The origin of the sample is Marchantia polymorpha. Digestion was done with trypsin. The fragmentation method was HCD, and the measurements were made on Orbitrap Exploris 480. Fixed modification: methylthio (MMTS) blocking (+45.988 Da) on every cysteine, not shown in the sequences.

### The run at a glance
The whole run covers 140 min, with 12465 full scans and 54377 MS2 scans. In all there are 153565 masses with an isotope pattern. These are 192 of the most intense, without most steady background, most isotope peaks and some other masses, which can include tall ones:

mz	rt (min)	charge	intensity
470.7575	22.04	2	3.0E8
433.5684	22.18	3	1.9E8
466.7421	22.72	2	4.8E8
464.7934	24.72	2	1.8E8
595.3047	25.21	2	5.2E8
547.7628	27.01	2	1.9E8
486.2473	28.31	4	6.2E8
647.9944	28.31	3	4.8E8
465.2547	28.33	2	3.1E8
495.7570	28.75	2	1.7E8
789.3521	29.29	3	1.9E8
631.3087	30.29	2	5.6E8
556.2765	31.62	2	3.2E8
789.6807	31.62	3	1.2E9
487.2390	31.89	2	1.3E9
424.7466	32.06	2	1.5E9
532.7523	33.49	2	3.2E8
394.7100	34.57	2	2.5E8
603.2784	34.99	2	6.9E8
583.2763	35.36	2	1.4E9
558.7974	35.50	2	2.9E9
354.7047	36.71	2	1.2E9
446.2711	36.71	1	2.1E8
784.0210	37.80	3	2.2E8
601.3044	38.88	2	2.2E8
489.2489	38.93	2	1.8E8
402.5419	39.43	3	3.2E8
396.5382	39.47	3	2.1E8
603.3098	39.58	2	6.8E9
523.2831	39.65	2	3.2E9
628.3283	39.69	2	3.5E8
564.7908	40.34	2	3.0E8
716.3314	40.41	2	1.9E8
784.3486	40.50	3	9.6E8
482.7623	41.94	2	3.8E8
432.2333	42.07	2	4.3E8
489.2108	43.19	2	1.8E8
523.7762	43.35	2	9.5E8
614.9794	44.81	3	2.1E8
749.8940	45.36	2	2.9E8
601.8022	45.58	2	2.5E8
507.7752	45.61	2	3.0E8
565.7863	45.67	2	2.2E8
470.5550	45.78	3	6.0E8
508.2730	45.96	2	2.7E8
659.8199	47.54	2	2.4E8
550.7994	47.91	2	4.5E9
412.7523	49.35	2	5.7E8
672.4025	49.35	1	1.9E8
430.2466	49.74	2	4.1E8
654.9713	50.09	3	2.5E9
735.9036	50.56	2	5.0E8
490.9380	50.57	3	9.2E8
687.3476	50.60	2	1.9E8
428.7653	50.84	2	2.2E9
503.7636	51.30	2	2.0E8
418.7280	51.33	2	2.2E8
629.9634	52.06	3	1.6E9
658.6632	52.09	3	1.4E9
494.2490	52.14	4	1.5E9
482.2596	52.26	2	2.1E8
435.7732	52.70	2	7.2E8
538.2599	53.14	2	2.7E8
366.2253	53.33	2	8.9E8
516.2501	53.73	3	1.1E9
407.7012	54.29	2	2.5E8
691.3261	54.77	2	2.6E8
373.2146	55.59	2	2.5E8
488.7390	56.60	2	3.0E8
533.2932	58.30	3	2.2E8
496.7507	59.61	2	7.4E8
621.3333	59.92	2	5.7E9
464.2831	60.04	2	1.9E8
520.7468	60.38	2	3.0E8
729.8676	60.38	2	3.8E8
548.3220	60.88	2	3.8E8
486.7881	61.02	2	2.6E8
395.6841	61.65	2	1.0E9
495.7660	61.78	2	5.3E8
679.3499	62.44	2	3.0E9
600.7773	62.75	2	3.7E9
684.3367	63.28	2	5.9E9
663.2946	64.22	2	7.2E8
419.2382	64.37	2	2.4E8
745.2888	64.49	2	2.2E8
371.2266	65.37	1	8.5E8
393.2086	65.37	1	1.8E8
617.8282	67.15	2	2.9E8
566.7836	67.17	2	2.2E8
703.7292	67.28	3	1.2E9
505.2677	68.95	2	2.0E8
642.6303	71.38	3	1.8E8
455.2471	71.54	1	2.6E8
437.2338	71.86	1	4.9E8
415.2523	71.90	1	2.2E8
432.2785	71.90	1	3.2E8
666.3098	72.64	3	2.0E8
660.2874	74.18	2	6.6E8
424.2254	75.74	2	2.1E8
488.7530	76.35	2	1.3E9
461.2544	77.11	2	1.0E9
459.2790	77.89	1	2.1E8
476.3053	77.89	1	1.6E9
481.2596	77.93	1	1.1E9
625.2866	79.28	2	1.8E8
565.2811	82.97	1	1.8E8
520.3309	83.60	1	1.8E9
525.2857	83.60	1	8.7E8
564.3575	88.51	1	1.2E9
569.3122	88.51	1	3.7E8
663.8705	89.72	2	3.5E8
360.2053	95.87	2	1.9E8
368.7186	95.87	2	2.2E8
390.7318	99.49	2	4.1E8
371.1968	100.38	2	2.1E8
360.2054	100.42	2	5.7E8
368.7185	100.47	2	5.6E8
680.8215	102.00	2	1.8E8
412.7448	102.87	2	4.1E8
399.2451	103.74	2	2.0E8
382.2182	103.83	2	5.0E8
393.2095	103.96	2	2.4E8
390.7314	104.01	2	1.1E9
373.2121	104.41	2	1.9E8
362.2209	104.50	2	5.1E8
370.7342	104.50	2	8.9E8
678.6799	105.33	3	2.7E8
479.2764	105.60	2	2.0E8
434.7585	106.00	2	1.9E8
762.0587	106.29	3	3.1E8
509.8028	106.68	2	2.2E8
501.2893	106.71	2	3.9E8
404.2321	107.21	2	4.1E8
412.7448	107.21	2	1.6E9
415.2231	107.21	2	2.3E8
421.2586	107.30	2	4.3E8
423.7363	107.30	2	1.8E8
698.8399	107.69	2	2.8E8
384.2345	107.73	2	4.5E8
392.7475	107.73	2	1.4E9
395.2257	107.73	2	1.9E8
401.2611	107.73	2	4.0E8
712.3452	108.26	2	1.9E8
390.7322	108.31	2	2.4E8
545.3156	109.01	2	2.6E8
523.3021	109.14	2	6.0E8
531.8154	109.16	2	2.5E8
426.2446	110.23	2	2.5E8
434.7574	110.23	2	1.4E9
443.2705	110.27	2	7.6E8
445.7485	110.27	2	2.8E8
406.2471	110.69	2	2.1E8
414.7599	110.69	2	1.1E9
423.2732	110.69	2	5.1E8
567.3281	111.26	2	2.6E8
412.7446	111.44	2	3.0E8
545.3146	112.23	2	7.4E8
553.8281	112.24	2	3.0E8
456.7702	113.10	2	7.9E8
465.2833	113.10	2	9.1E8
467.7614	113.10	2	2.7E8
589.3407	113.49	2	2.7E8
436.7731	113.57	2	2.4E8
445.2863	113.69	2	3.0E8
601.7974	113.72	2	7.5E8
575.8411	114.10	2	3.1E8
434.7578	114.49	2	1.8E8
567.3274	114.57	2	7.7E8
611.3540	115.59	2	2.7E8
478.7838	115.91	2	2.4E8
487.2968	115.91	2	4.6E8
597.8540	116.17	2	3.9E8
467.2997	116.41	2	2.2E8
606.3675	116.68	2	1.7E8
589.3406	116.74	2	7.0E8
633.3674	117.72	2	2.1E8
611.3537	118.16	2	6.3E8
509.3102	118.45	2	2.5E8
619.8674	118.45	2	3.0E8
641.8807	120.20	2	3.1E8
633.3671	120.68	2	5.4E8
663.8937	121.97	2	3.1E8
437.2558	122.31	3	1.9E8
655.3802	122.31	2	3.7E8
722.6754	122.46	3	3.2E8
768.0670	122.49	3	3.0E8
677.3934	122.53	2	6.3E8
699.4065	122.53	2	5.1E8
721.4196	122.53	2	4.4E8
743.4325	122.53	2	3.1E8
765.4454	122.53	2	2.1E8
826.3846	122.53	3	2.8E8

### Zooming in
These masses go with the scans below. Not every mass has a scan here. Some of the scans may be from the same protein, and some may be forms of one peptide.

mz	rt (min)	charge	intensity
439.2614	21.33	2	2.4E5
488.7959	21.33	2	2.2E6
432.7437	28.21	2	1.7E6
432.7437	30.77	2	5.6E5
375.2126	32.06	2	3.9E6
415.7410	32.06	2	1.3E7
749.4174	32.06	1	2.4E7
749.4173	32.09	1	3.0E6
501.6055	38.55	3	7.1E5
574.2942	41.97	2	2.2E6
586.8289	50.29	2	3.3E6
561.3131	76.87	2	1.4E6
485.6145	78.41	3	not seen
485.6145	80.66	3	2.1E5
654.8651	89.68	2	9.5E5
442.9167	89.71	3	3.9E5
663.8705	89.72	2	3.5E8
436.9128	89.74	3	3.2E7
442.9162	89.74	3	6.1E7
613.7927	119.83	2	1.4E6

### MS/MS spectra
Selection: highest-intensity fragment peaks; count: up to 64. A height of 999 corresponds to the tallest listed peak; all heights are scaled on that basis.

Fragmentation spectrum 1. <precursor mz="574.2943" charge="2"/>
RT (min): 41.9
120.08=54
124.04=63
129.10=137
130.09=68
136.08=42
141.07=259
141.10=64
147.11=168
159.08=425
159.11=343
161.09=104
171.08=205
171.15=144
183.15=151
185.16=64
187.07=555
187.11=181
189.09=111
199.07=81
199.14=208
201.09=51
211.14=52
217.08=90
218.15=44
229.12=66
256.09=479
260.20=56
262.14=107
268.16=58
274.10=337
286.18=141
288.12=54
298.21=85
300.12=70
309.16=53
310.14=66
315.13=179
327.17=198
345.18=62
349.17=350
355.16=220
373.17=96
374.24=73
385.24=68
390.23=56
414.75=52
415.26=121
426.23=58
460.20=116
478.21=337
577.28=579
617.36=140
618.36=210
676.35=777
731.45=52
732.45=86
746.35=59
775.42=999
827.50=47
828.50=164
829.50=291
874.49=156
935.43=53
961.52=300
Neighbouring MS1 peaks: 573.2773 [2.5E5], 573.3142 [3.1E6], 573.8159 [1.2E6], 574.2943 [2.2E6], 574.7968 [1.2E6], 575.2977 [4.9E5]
Proposed sequence: GESVVVVESDK - 99%
Peak assignments: 775.42 [y7]; 676.35 [y6]; 577.28 [y5]; 187.07 [b2]; 256.09 [b3-18]; 159.08 [a2]; 349.17 [y3]; 159.11 [int. SV-28]; 274.10 [b3]; 478.21 [y4]; 961.52 [y9]; 355.16 [b4-18]; 199.14 [int. VV]; 187.11 [int. SV]; 147.11 [y1]; 874.49 [y8]; 171.15 [int. VV-28]; 286.18 [int. SVV]; 129.10 [y1-18]; 460.20 [y4-18]; 189.09 [int. ES-28]; 262.14 [y2]; 373.17 [b4]; 217.08 [int. ES]; 298.21 [int. VVV]; 199.07 [int. ES-18]; 385.24 [int. SVVV]; 130.09 [y1-17]; 229.12 [int. VE]; 345.18 [a4]; 268.16 [int. SVV-18]

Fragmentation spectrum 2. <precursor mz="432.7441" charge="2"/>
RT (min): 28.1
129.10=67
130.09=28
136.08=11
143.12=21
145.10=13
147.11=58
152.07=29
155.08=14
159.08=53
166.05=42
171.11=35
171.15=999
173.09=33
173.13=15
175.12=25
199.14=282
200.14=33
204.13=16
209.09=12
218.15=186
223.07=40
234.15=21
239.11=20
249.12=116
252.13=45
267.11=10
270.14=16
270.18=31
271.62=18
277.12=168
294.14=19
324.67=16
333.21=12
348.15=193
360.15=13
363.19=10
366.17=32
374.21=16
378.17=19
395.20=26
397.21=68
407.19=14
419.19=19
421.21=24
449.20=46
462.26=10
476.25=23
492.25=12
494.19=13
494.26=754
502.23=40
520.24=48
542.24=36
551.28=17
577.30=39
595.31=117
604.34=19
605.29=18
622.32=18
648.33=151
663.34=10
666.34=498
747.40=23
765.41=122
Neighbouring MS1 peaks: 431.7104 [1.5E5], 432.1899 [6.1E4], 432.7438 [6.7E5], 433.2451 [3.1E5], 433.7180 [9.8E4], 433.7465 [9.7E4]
Proposed sequence: VVATP[Oxidation]YAK - 50%
Peak assignments: 171.15 [a2]; 494.26 [y4]; 666.34 [y6]; 199.14 [b2]; 348.15 [int. P[Oxidation]YA]; 218.15 [y2]; 277.12 [int. P[Oxidation]Y]; 648.33 [y6-18]; 765.41 [y7]; 595.31 [y5]; 249.12 [int. P[Oxidation]Y-28]; 129.10 [y1-18]; 147.11 [y1]; 449.20 [int. ATP[Oxidation]Y]; 577.30 [y5-18]; 171.11 [int. VA]; 173.09 [int. AT]; 200.14 [y2-18]; 270.18 [b3]; 130.09 [y1-17]; 476.25 [y4-18]; 747.40 [y7-18]; 143.12 [int. VA-28]; 378.17 [int. TP[Oxidation]Y]; 324.67 [y6-18^2+]; 374.21 [y7-18^2+]; 155.08 [int. AT-18]; 360.15 [int. TP[Oxidation]Y-18]; 145.10 [int. AT-28]; 136.08 [Imm-Y]

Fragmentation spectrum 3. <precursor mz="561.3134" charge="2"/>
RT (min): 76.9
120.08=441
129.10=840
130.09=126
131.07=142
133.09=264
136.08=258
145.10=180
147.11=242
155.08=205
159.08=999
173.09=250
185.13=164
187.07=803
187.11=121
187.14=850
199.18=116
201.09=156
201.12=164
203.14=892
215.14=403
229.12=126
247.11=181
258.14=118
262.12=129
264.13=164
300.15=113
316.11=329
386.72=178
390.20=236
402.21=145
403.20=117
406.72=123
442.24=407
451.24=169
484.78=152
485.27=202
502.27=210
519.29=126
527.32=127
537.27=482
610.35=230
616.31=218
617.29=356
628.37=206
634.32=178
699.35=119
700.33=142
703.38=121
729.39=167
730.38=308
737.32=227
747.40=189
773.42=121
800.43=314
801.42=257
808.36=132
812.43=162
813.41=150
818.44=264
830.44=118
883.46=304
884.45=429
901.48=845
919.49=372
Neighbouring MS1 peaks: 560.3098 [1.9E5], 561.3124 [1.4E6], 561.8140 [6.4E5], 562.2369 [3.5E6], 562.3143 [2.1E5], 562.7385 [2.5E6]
Proposed sequence: QYKVDLATIA - 99%
Peak assignments: 203.14 [y2]; 901.48 [b8-18]; 919.49 [b8]; 617.29 [b5-17]; 800.43 [b7-18]; 730.38 [b6-17]; 818.44 [b7]; 136.08 [Imm-Y]; 801.42 [b7-17]; 616.31 [b5-18]; 502.27 [b4-17]; 747.40 [b6]; 634.32 [b5]; 451.24 [b8-18^2+]; 729.39 [b6-18]; 264.13 [a2]; 185.13 [y2-18]; 402.21 [b3-18]; 519.29 [b4]; 403.20 [b3-17]; 300.15 [int. DLA]

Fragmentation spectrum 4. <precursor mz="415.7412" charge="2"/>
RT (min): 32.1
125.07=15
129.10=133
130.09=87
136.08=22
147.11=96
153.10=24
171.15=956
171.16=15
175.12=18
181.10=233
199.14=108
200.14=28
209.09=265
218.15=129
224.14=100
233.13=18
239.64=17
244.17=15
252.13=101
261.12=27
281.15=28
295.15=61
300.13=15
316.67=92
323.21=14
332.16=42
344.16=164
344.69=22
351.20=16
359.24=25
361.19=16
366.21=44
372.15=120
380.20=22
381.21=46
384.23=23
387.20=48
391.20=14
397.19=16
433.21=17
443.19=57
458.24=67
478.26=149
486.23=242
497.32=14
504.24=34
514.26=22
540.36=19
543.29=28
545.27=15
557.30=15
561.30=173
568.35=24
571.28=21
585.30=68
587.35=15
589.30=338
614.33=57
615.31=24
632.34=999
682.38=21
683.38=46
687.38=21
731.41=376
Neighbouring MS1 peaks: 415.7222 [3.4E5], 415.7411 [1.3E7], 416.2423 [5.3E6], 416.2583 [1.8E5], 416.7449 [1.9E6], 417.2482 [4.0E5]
Proposed sequence: VVAT[Dehydrated]PYAK - 90%
Peak assignments: 632.34 [y6]; 171.15 [a2]; 731.41 [y7]; 181.10 [int. T[Dehydrated]P]; 561.30 [y5]; 344.16 [int. T[Dehydrated]PY]; 478.26 [y4]; 129.10 [y1-18]; 218.15 [y2]; 199.14 [b2]; 252.13 [int. AT[Dehydrated]P]; 147.11 [y1]; 316.67 [y6^2+]; 130.09 [y1-17]; 614.33 [y6-18]; 381.21 [y3]; 366.21 [y7^2+]; 332.16 [int. PYA]; 281.15 [y5^2+]; 200.14 [y2-18]; 543.29 [y5-18]; 261.12 [int. PY]; 153.10 [int. T[Dehydrated]P-28]; 615.31 [y6-17]; 136.08 [Imm-Y]; 233.13 [int. PY-28]; 239.64 [y4^2+]; 351.20 [int. VAT[Dehydrated]P]

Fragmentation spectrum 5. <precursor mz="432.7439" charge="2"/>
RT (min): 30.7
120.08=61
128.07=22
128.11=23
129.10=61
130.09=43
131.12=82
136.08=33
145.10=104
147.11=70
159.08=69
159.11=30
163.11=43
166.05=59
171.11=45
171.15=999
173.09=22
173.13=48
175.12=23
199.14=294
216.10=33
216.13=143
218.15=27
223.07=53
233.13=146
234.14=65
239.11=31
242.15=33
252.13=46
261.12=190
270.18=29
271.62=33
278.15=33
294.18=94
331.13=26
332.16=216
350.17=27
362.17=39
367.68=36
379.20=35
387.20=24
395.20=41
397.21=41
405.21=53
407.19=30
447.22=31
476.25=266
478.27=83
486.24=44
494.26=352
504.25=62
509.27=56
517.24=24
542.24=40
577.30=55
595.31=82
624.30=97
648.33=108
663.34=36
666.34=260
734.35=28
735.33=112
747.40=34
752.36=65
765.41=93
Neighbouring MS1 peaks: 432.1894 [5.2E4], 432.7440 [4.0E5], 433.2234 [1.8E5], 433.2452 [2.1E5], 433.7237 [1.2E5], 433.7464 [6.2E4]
Proposed sequence: no reliable match

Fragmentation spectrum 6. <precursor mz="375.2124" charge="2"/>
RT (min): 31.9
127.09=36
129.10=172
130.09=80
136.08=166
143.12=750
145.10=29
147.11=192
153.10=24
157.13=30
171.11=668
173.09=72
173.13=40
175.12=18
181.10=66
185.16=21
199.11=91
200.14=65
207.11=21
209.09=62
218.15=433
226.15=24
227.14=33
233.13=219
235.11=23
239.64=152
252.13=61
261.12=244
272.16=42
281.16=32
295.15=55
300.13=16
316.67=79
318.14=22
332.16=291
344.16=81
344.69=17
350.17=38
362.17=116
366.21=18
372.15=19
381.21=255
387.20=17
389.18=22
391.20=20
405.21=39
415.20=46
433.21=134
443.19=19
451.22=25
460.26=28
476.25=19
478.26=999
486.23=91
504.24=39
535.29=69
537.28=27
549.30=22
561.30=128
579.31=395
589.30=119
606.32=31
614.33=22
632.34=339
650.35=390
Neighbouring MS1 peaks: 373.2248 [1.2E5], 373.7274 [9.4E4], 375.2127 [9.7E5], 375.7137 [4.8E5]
Relative to scan 4, the neutral mass is about 81.06 Da lighter. The two peak together, so the shorter may have broken off the longer in the ion source. The peaks in common include scan 4's y1, y2, y3, y4 and y4^2+. Shifted by that mass: that scan's y7 to 650.35 (y6 here).
Proposed sequence: VATPYAK - 99%
Peak assignments: 478.26 [y4]; 143.12 [a2]; 171.11 [b2]; 218.15 [y2]; 579.31 [y5]; 650.35 [y6]; 632.34 [y6-18]; 332.16 [int. PYA]; 381.21 [y3]; 261.12 [int. PY]; 233.13 [int. PY-28]; 147.11 [y1]; 129.10 [y1-18]; 136.08 [Imm-Y]; 239.64 [y4^2+]; 433.21 [int. ATPY]; 561.30 [y5-18]; 362.17 [int. TPY]; 199.11 [int. TP]; 344.16 [int. TPY-18]; 130.09 [y1-17]; 316.67 [y6-18^2+]; 173.09 [int. AT]; 181.10 [int. TP-18]; 200.14 [y2-18]; 272.16 [b3]; 281.16 [y5-18^2+]; 145.10 [int. AT-28]; 460.26 [y4-18]; 153.10 [b2-18]; 235.11 [int. YA]; 207.11 [int. YA-28]; 366.21 [parent-18^2+]

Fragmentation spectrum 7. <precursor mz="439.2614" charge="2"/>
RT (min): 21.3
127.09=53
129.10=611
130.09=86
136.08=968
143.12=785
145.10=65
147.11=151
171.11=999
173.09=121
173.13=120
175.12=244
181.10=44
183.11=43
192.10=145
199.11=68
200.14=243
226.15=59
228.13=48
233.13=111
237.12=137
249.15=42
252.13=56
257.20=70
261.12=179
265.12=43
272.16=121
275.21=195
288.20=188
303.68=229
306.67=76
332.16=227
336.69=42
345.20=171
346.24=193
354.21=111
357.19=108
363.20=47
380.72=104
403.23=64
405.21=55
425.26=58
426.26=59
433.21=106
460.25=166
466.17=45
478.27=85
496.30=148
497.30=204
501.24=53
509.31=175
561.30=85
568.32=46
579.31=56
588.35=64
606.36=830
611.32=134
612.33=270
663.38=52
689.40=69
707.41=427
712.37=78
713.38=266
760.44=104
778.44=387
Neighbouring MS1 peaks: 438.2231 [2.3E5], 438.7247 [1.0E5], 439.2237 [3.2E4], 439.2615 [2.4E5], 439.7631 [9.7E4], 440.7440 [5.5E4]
Relative to scan 6, this peptide measures about 128.10 Da heavier. Recurring here: scan 6's b2, b3 and y1. Moved by the same mass, divided by the ion's charge: that scan's y2 to 346.24 (y3 here), y3 to 509.31 (y4 here), y4 to 606.36 (y5 here), y4^2+ to 303.68 (y5^2+ here), y5 to 707.41 (y6 here).
Proposed sequence: VATPYAKK - 99%
Peak assignments: 171.11 [b2]; 136.08 [Imm-Y]; 606.36 [y5]; 143.12 [a2]; 129.10 [y1-18]; 707.41 [y6]; 778.44 [y7]; 200.14 [int. AK]; 303.68 [y5^2+]; 332.16 [int. PYA]; 275.21 [y2]; 346.24 [y3]; 261.12 [int. PY]; 509.31 [y4]; 345.20 [y6-18^2+]; 460.25 [int. PYAK]; 147.11 [y1]; 173.09 [int. AT]; 272.16 [b3]; 354.21 [y6^2+]; 233.13 [int. PY-28]; 433.21 [int. ATPY]; 380.72 [y7-18^2+]; 760.44 [y7-18]; 130.09 [y1-17]; 257.20 [y2-18]; 689.40 [y6-18]; 199.11 [int. TP]; 145.10 [int. AT-28]; 363.20 [int. YAK]; 181.10 [int. TP-18]

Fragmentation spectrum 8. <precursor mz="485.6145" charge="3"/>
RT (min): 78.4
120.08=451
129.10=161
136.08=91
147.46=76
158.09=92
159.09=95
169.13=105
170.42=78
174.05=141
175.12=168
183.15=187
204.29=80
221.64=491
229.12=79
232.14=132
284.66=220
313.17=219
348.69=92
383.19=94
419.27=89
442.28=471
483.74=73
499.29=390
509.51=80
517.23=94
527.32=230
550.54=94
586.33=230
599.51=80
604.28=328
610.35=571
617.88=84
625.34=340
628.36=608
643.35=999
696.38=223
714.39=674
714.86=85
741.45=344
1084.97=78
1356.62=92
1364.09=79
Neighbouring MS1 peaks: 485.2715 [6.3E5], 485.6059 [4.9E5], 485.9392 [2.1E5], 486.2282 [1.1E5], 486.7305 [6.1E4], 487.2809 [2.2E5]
Proposed sequence: KVDLATIAGSGPLGR - 99%
Peak assignments: 643.35 [y7]; 714.39 [y8]; 628.36 [b6]; 610.35 [b6-18]; 221.64 [y4^2+]; 442.28 [y4]; 499.29 [y5]; 741.45 [b7]; 625.34 [y7-18]; 586.33 [y6]; 527.32 [b5]; 696.38 [y8-18]; 284.66 [y6-18^2+]; 313.17 [y7-18^2+]; 175.12 [y1]; 232.14 [y2]; 158.09 [y1-17]; 348.69 [y8-18^2+]; 229.12 [int. DL]

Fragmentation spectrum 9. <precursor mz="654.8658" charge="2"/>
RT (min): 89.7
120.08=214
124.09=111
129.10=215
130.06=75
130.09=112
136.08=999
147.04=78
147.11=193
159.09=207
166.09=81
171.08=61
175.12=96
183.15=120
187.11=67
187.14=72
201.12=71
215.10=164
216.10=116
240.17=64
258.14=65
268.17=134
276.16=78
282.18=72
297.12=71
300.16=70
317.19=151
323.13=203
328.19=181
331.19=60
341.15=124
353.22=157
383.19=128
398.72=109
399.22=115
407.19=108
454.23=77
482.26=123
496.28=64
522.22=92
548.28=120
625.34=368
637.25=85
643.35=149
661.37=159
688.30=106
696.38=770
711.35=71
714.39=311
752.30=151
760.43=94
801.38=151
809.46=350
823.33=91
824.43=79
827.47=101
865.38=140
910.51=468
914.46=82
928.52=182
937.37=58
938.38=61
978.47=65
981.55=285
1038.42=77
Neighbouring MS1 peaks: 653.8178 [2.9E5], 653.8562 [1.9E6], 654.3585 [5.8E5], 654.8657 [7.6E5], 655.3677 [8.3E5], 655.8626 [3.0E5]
Proposed sequence: VDLATIAGS[Dehydrated]GPLGR - 75%
Peak assignments: 696.38 [y8]; 910.51 [y10]; 625.34 [y7]; 809.46 [y9]; 981.55 [y11]; 328.19 [b3]; 215.10 [b2]; 268.17 [int. GPL]; 482.26 [b5-18]; 399.22 [b4]; 175.12 [y1]; 300.16 [int. DLA]; 187.11 [a2]

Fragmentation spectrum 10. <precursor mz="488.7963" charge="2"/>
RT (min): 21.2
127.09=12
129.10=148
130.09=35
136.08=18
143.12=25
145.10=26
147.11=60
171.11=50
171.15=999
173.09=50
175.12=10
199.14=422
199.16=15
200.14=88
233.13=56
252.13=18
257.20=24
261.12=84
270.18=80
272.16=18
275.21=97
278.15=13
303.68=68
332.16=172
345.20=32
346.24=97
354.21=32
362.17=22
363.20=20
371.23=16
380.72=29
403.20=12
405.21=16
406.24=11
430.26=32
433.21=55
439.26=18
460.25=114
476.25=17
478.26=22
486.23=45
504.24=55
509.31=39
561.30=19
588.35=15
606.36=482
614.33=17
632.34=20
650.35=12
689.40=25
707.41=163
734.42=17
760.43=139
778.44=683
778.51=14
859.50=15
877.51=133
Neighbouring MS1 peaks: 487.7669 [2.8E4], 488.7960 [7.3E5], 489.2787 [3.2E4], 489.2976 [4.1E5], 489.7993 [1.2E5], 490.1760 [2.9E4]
Relative to scan 7, the neutral mass is about 99.07 Da heavier. The two peak together, so the shorter may have broken off the longer in the ion source. Recurring here: that scan's y2, y3, y4, y5, y5^2+, y6, y6^2+ and y7. Shifted by that mass: scan 7's b2 to 270.18 (b3 here), b3 to 371.23 (b4 here).
Proposed sequence: VVATPYAKK - 99%
Peak assignments: 171.15 [a2]; 778.44 [y7]; 606.36 [y5]; 199.14 [b2]; 332.16 [int. PYA]; 707.41 [y6]; 129.10 [y1-18]; 760.43 [y7-18]; 877.51 [y8]; 460.25 [int. PYAK]; 275.21 [y2]; 346.24 [y3]; 200.14 [int. AK]; 261.12 [int. PY]; 270.18 [b3]; 303.68 [y5^2+]; 147.11 [y1]; 233.13 [int. PY-28]; 433.21 [int. ATPY]; 173.09 [int. AT]; 171.11 [int. VA]; 509.31 [y4]; 130.09 [y1-17]; 345.20 [y6-18^2+]; 430.26 [y8-18^2+]; 354.21 [y6^2+]; 380.72 [y7-18^2+]; 145.10 [int. AT-28]; 143.12 [int. VA-28]; 689.40 [y6-18]; 257.20 [y2-18]; 362.17 [int. TPY]; 363.20 [int. YAK]; 136.08 [Imm-Y]; 272.16 [int. VAT]; 439.26 [y8^2+]; 371.23 [b4]; 859.50 [y8-18]

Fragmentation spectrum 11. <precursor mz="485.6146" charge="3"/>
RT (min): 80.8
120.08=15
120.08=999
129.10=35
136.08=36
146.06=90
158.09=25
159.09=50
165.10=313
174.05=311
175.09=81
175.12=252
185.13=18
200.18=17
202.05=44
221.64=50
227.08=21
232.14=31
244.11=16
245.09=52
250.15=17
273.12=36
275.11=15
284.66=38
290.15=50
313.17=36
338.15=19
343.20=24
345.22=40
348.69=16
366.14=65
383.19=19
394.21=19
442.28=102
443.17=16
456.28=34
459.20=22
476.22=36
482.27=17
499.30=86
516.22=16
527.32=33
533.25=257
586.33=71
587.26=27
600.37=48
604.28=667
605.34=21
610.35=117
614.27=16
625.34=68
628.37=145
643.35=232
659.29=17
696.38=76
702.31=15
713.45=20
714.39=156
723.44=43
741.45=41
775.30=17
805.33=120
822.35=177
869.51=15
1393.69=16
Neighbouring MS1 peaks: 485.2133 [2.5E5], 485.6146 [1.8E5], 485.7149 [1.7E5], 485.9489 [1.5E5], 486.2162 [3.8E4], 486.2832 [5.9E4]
Same precursor as scan 8, but 2 min later. Shared peaks include scan 8's y1, y2, y4, y4^2+, y5, y6, y7 and y8.
Proposed sequence: KVDLATIAGSGPLGR - 99%
Peak assignments: 175.12 [y1]; 643.35 [y7]; 714.39 [y8]; 628.37 [b6]; 610.35 [b6-18]; 442.28 [y4]; 499.30 [y5]; 696.38 [y8-18]; 586.33 [y6]; 625.34 [y7-18]; 221.64 [y4^2+]; 600.37 [a6]; 723.44 [b7-18]; 741.45 [b7]; 345.22 [y3]; 284.66 [y6-18^2+]; 313.17 [y7-18^2+]; 273.12 [int. AGSG]; 456.28 [b4]; 527.32 [b5]; 232.14 [y2]; 158.09 [y1-17]; 343.20 [b3]; 713.45 [a7]; 200.18 [a2]; 250.15 [y5^2+]; 348.69 [y8-18^2+]; 869.51 [b9]

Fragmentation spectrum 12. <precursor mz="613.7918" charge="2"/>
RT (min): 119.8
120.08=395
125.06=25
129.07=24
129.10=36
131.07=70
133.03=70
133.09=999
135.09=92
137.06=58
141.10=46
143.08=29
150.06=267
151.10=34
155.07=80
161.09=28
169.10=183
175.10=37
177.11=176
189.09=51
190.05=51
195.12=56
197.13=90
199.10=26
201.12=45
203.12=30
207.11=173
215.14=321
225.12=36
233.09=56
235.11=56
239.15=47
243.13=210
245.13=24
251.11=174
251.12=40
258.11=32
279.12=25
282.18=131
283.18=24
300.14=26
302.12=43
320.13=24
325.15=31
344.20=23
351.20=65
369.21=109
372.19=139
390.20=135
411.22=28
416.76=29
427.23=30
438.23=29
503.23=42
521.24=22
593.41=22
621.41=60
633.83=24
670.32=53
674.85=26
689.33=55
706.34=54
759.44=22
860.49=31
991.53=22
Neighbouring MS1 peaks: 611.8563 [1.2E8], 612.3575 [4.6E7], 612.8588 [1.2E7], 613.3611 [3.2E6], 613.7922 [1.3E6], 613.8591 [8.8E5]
Proposed sequence: EIFMPALSSTM - 99%
Peak assignments: 120.08 [Imm-F]; 215.14 [a2]; 150.06 [y1]; 243.13 [b2]; 251.11 [y2]; 372.19 [b3-18]; 390.20 [b3]; 282.18 [int. PAL]; 369.21 [int. PALS]; 233.09 [y2-18]; 689.33 [b6]; 706.34 [y7]; 503.23 [b4-18]; 225.12 [b2-18]; 300.14 [int. MPA]; 320.13 [y3-18]; 521.24 [b4]

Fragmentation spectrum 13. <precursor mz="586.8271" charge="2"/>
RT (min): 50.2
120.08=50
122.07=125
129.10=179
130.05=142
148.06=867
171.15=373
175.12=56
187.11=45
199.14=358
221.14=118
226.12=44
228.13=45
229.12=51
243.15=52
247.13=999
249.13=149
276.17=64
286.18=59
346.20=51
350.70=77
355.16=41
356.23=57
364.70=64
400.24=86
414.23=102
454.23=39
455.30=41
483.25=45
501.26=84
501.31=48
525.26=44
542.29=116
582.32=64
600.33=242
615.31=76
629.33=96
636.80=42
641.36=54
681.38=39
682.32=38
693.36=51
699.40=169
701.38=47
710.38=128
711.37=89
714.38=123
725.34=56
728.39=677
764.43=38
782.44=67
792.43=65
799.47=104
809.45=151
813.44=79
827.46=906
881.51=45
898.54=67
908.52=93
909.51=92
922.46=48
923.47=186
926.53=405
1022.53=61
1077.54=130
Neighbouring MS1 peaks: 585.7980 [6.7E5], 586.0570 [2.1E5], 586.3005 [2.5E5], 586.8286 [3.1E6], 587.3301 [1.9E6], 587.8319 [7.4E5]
Proposed sequence: LNKGESVVVVE - 99%
Peak assignments: 247.13 [y2]; 827.46 [b8]; 148.06 [y1]; 728.39 [b7]; 926.53 [b9]; 171.15 [int. VV-28]; 199.14 [int. VV]; 809.45 [b8-18]; 130.05 [y1-18]; 710.38 [b7-18]; 542.29 [b5]; 799.47 [a8]; 414.23 [b8^2+]; 629.33 [b6]; 908.52 [b9-18]; 909.51 [b9-17]; 711.37 [b7-17]; 898.54 [a9]; 364.70 [b7^2+]; 286.18 [int. SVV]; 356.23 [b3]; 243.15 [int. NK]; 229.12 [y2-18]; 346.20 [y3]; 187.11 [int. SV]; 228.13 [b2]; 525.26 [b5-17]

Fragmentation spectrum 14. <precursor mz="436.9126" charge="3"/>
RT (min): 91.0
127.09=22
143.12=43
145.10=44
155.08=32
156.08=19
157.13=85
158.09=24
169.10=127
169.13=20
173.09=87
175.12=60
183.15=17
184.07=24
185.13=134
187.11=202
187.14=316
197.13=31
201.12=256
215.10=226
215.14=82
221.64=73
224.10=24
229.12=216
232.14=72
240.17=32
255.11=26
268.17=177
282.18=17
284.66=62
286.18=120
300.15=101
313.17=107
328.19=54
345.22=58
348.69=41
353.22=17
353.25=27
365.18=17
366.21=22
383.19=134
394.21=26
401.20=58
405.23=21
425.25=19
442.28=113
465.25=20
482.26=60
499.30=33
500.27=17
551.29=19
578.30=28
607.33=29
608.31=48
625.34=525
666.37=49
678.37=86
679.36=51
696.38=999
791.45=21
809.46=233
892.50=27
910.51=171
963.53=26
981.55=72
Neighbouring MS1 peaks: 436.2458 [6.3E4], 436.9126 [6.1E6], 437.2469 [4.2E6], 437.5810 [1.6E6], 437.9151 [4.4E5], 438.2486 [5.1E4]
Compared with scan 8, this peptide measures about 146.11 Da lighter. The peaks in common include that scan's y1, y2, y4, y4^2+ and y5.
Proposed sequence: VDLATIAGS[Dehydrated]GPLGR - 90%
Peak assignments: 696.38 [y8]; 625.34 [y7]; 187.14 [int. TI-28]; 201.12 [int. DL-28]; 809.46 [y9]; 215.10 [b2]; 229.12 [int. DL]; 187.11 [a2]; 268.17 [int. GPL]; 910.51 [y10]; 185.13 [int. LA]; 286.18 [int. LAT]; 442.28 [y4]; 313.17 [y7^2+]; 300.15 [int. DLA]; 173.09 [int. AT]; 678.37 [y8-18]; 157.13 [int. LA-28]; 215.14 [int. TI]; 221.64 [y4^2+]; 981.55 [y11]; 232.14 [y2]; 284.66 [y6^2+]; 175.12 [y1]; 482.26 [b5-18]; 401.20 [int. DLAT]; 345.22 [y3]; 328.19 [b3]; 608.31 [y7-17]; 145.10 [int. AT-28]; 348.69 [y8^2+]; 499.30 [y5]; 155.08 [int. GP]; 197.13 [int. TI-18]; 607.33 [y7-18]; 892.50 [y10-18]; 255.11 [int. AGS[Dehydrated]G]; 963.53 [y11-18]; 184.07 [int. GS[Dehydrated]G]; 158.09 [y1-17]; 224.10 [int. S[Dehydrated]GP]; 127.09 [int. GP-28]; 405.23 [y9^2+]; 791.45 [y9-18]; 551.29 [y6-17]; 425.25 [y4-17]; 500.27 [b5]

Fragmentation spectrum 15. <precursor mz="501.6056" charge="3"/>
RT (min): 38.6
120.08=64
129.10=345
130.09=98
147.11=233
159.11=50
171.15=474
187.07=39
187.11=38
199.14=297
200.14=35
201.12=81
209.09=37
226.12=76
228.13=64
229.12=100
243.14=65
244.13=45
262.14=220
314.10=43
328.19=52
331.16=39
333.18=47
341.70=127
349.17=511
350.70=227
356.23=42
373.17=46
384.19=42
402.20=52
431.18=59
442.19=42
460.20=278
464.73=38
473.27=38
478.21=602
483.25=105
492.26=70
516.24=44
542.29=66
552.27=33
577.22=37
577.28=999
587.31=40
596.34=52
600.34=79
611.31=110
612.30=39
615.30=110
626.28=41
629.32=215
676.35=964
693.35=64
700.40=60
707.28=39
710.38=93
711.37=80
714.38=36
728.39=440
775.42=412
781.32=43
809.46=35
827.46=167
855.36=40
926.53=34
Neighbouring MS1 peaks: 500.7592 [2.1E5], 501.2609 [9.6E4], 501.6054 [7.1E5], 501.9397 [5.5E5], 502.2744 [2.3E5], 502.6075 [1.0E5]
Compared with scan 13, the neutral mass is about 330.16 Da heavier. The peaks in common include that scan's b2, b3, b5, b6, b7, b8 and b9. Shifted by that mass: that scan's y1 to 478.21 (y4 here), y2 to 577.28 (y5 here), y3 to 676.35 (y6 here).
Proposed sequence: LNKGESVVVVESDK - 99%
Peak assignments: 577.28 [y5]; 676.35 [y6]; 478.21 [y4]; 349.17 [y3]; 171.15 [int. VV-28]; 728.39 [b7]; 775.42 [y7]; 129.10 [y1-18]; 199.14 [int. VV]; 460.20 [y4-18]; 147.11 [y1]; 262.14 [y2]; 629.32 [b6]; 827.46 [b8]; 611.31 [b6-18]; 229.12 [int. VE]; 130.09 [y1-17]; 710.38 [b7-18]; 201.12 [int. VE-28]; 542.29 [b5]; 243.14 [int. NK]; 228.13 [b2]; 700.40 [a7]; 431.18 [int. VESD]; 328.19 [int. VVE]; 402.20 [int. KGES]; 159.11 [int. SV-28]; 373.17 [int. GESV]; 244.13 [y2-18]; 356.23 [b3]; 187.07 [int. GE]; 331.16 [y3-18]; 187.11 [int. SV]; 200.14 [a2]; 809.46 [b8-18]; 926.53 [b9]

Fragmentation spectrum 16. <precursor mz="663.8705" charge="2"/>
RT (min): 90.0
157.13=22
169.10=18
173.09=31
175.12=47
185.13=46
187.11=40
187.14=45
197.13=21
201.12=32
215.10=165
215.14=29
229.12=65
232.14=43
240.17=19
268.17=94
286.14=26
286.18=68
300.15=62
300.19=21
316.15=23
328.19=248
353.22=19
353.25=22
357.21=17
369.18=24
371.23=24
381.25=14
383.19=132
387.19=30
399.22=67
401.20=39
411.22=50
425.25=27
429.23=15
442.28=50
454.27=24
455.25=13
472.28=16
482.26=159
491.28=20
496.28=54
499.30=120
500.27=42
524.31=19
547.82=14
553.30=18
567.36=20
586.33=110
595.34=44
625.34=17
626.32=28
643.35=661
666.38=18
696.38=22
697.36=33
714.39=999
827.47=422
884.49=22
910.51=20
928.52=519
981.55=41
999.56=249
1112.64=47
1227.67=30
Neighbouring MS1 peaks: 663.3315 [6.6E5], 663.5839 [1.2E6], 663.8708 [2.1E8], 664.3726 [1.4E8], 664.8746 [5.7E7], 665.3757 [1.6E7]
Against scan 14, this peptide measures about 18.01 Da heavier. Recurring here: scan 14's b2, b3, b5, y1, y2, y4 and y5. Shifted by that mass: scan 14's y7 to 643.35, y8 to 714.39, y9 to 827.47, y10 to 928.52, y11 to 999.56.
Proposed sequence: VDLATIAGSGPLGR - 99%
Peak assignments: 714.39 [y8]; 643.35 [y7]; 928.52 [y10]; 827.47 [y9]; 999.56 [y11]; 328.19 [b3]; 215.10 [b2]; 482.26 [b5-18]; 499.30 [y5]; 586.33 [y6]; 268.17 [int. GPL]; 286.18 [int. LAT]; 399.22 [b4]; 229.12 [int. DL]; 300.15 [int. DLA]; 442.28 [y4]; 175.12 [y1]; 1112.64 [y12]; 185.13 [int. LA]; 187.14 [int. TI-28]; 595.34 [b6-18]; 232.14 [y2]; 500.27 [b5]; 981.55 [y11-18]; 187.11 [a2]; 401.20 [int. DLAT]; 697.36 [y8-17]; 201.12 [int. DL-28]; 173.09 [int. AT]; 1227.67 [y13]; 215.14 [int. TI]; 626.32 [y7-17]; 425.25 [y4-17]; 371.23 [a4]; 696.38 [y8-18]; 157.13 [int. LA-28]; 197.13 [int. TI-18]; 300.19 [a3]; 910.51 [y10-18]; 491.28 [y11-18^2+]; 666.38 [b7-18]; 357.21 [int. ATIA]; 625.34 [y7-18]; 472.28 [a5]; 547.82 [y12-18^2+]

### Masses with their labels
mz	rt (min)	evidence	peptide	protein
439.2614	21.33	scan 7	VATPYAKK	Dihydrolipoamide acetyltransferase component of pyruvate dehydrogenase complex (A0A176WGC8)
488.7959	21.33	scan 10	VVATPYAKK	Dihydrolipoamide acetyltransferase component of pyruvate dehydrogenase complex (A0A176WGC8)
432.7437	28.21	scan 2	VVATP[Oxidation]YAK (uncertain)	Dihydrolipoamide acetyltransferase component of pyruvate dehydrogenase complex (A0A176WGC8), if the peptide is right
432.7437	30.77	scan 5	unknown	-
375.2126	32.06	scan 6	VATPYAK	Dihydrolipoamide acetyltransferase component of pyruvate dehydrogenase complex (A0A176WGC8)
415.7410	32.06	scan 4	VVAT[Dehydrated]PYAK	Dihydrolipoamide acetyltransferase component of pyruvate dehydrogenase complex (A0A176WGC8)
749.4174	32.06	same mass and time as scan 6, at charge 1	VATPYAK	Dihydrolipoamide acetyltransferase component of pyruvate dehydrogenase complex (A0A176WGC8)
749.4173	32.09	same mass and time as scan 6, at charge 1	VATPYAK	Dihydrolipoamide acetyltransferase component of pyruvate dehydrogenase complex (A0A176WGC8)
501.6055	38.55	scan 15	LNKGESVVVVESDK	Dihydrolipoamide acetyltransferase component of pyruvate dehydrogenase complex (A0A176WGC8)
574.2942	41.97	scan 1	GESVVVVESDK	Dihydrolipoamide acetyltransferase component of pyruvate dehydrogenase complex (A0A176WGC8)
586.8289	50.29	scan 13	LNKGESVVVVE	Dihydrolipoamide acetyltransferase component of pyruvate dehydrogenase complex (A0A176WGC8)
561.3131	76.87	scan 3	QYKVDLATIA	Dihydrolipoamide acetyltransferase component of pyruvate dehydrogenase complex (A0A176WGC8)
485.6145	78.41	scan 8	KVDLATIAGSGPLGR	Dihydrolipoamide acetyltransferase component of pyruvate dehydrogenase complex (A0A176WGC8)
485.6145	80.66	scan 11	KVDLATIAGSGPLGR	Dihydrolipoamide acetyltransferase component of pyruvate dehydrogenase complex (A0A176WGC8)
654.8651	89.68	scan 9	VDLATIAGS[Dehydrated]GPLGR (uncertain)	Dihydrolipoamide acetyltransferase component of pyruvate dehydrogenase complex (A0A176WGC8), if the peptide is right
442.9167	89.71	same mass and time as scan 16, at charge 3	VDLATIAGSGPLGR	Dihydrolipoamide acetyltransferase component of pyruvate dehydrogenase complex (A0A176WGC8)
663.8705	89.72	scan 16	VDLATIAGSGPLGR	Dihydrolipoamide acetyltransferase component of pyruvate dehydrogenase complex (A0A176WGC8)
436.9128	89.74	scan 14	VDLATIAGS[Dehydrated]GPLGR	Dihydrolipoamide acetyltransferase component of pyruvate dehydrogenase complex (A0A176WGC8)
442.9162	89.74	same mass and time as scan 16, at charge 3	VDLATIAGSGPLGR	Dihydrolipoamide acetyltransferase component of pyruvate dehydrogenase complex (A0A176WGC8)
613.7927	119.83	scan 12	EIFMPALSSTM	Dihydrolipoamide acetyltransferase component of pyruvate dehydrogenase complex (A0A176WGC8)

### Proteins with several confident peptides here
- Scans 1, 3, 4, 6, 7, 8, 10, 11, 12, 13, 14, 15 and 16: 11 peptides of Dihydrolipoamide acetyltransferase component of pyruvate dehydrogenase complex (AXG93_2190s1000, A0A176WGC8). These scans cover residues 69-79, 95-108, 214-222 and 226-242 of its 514 residues. Scans 2 and 9 may belong here too.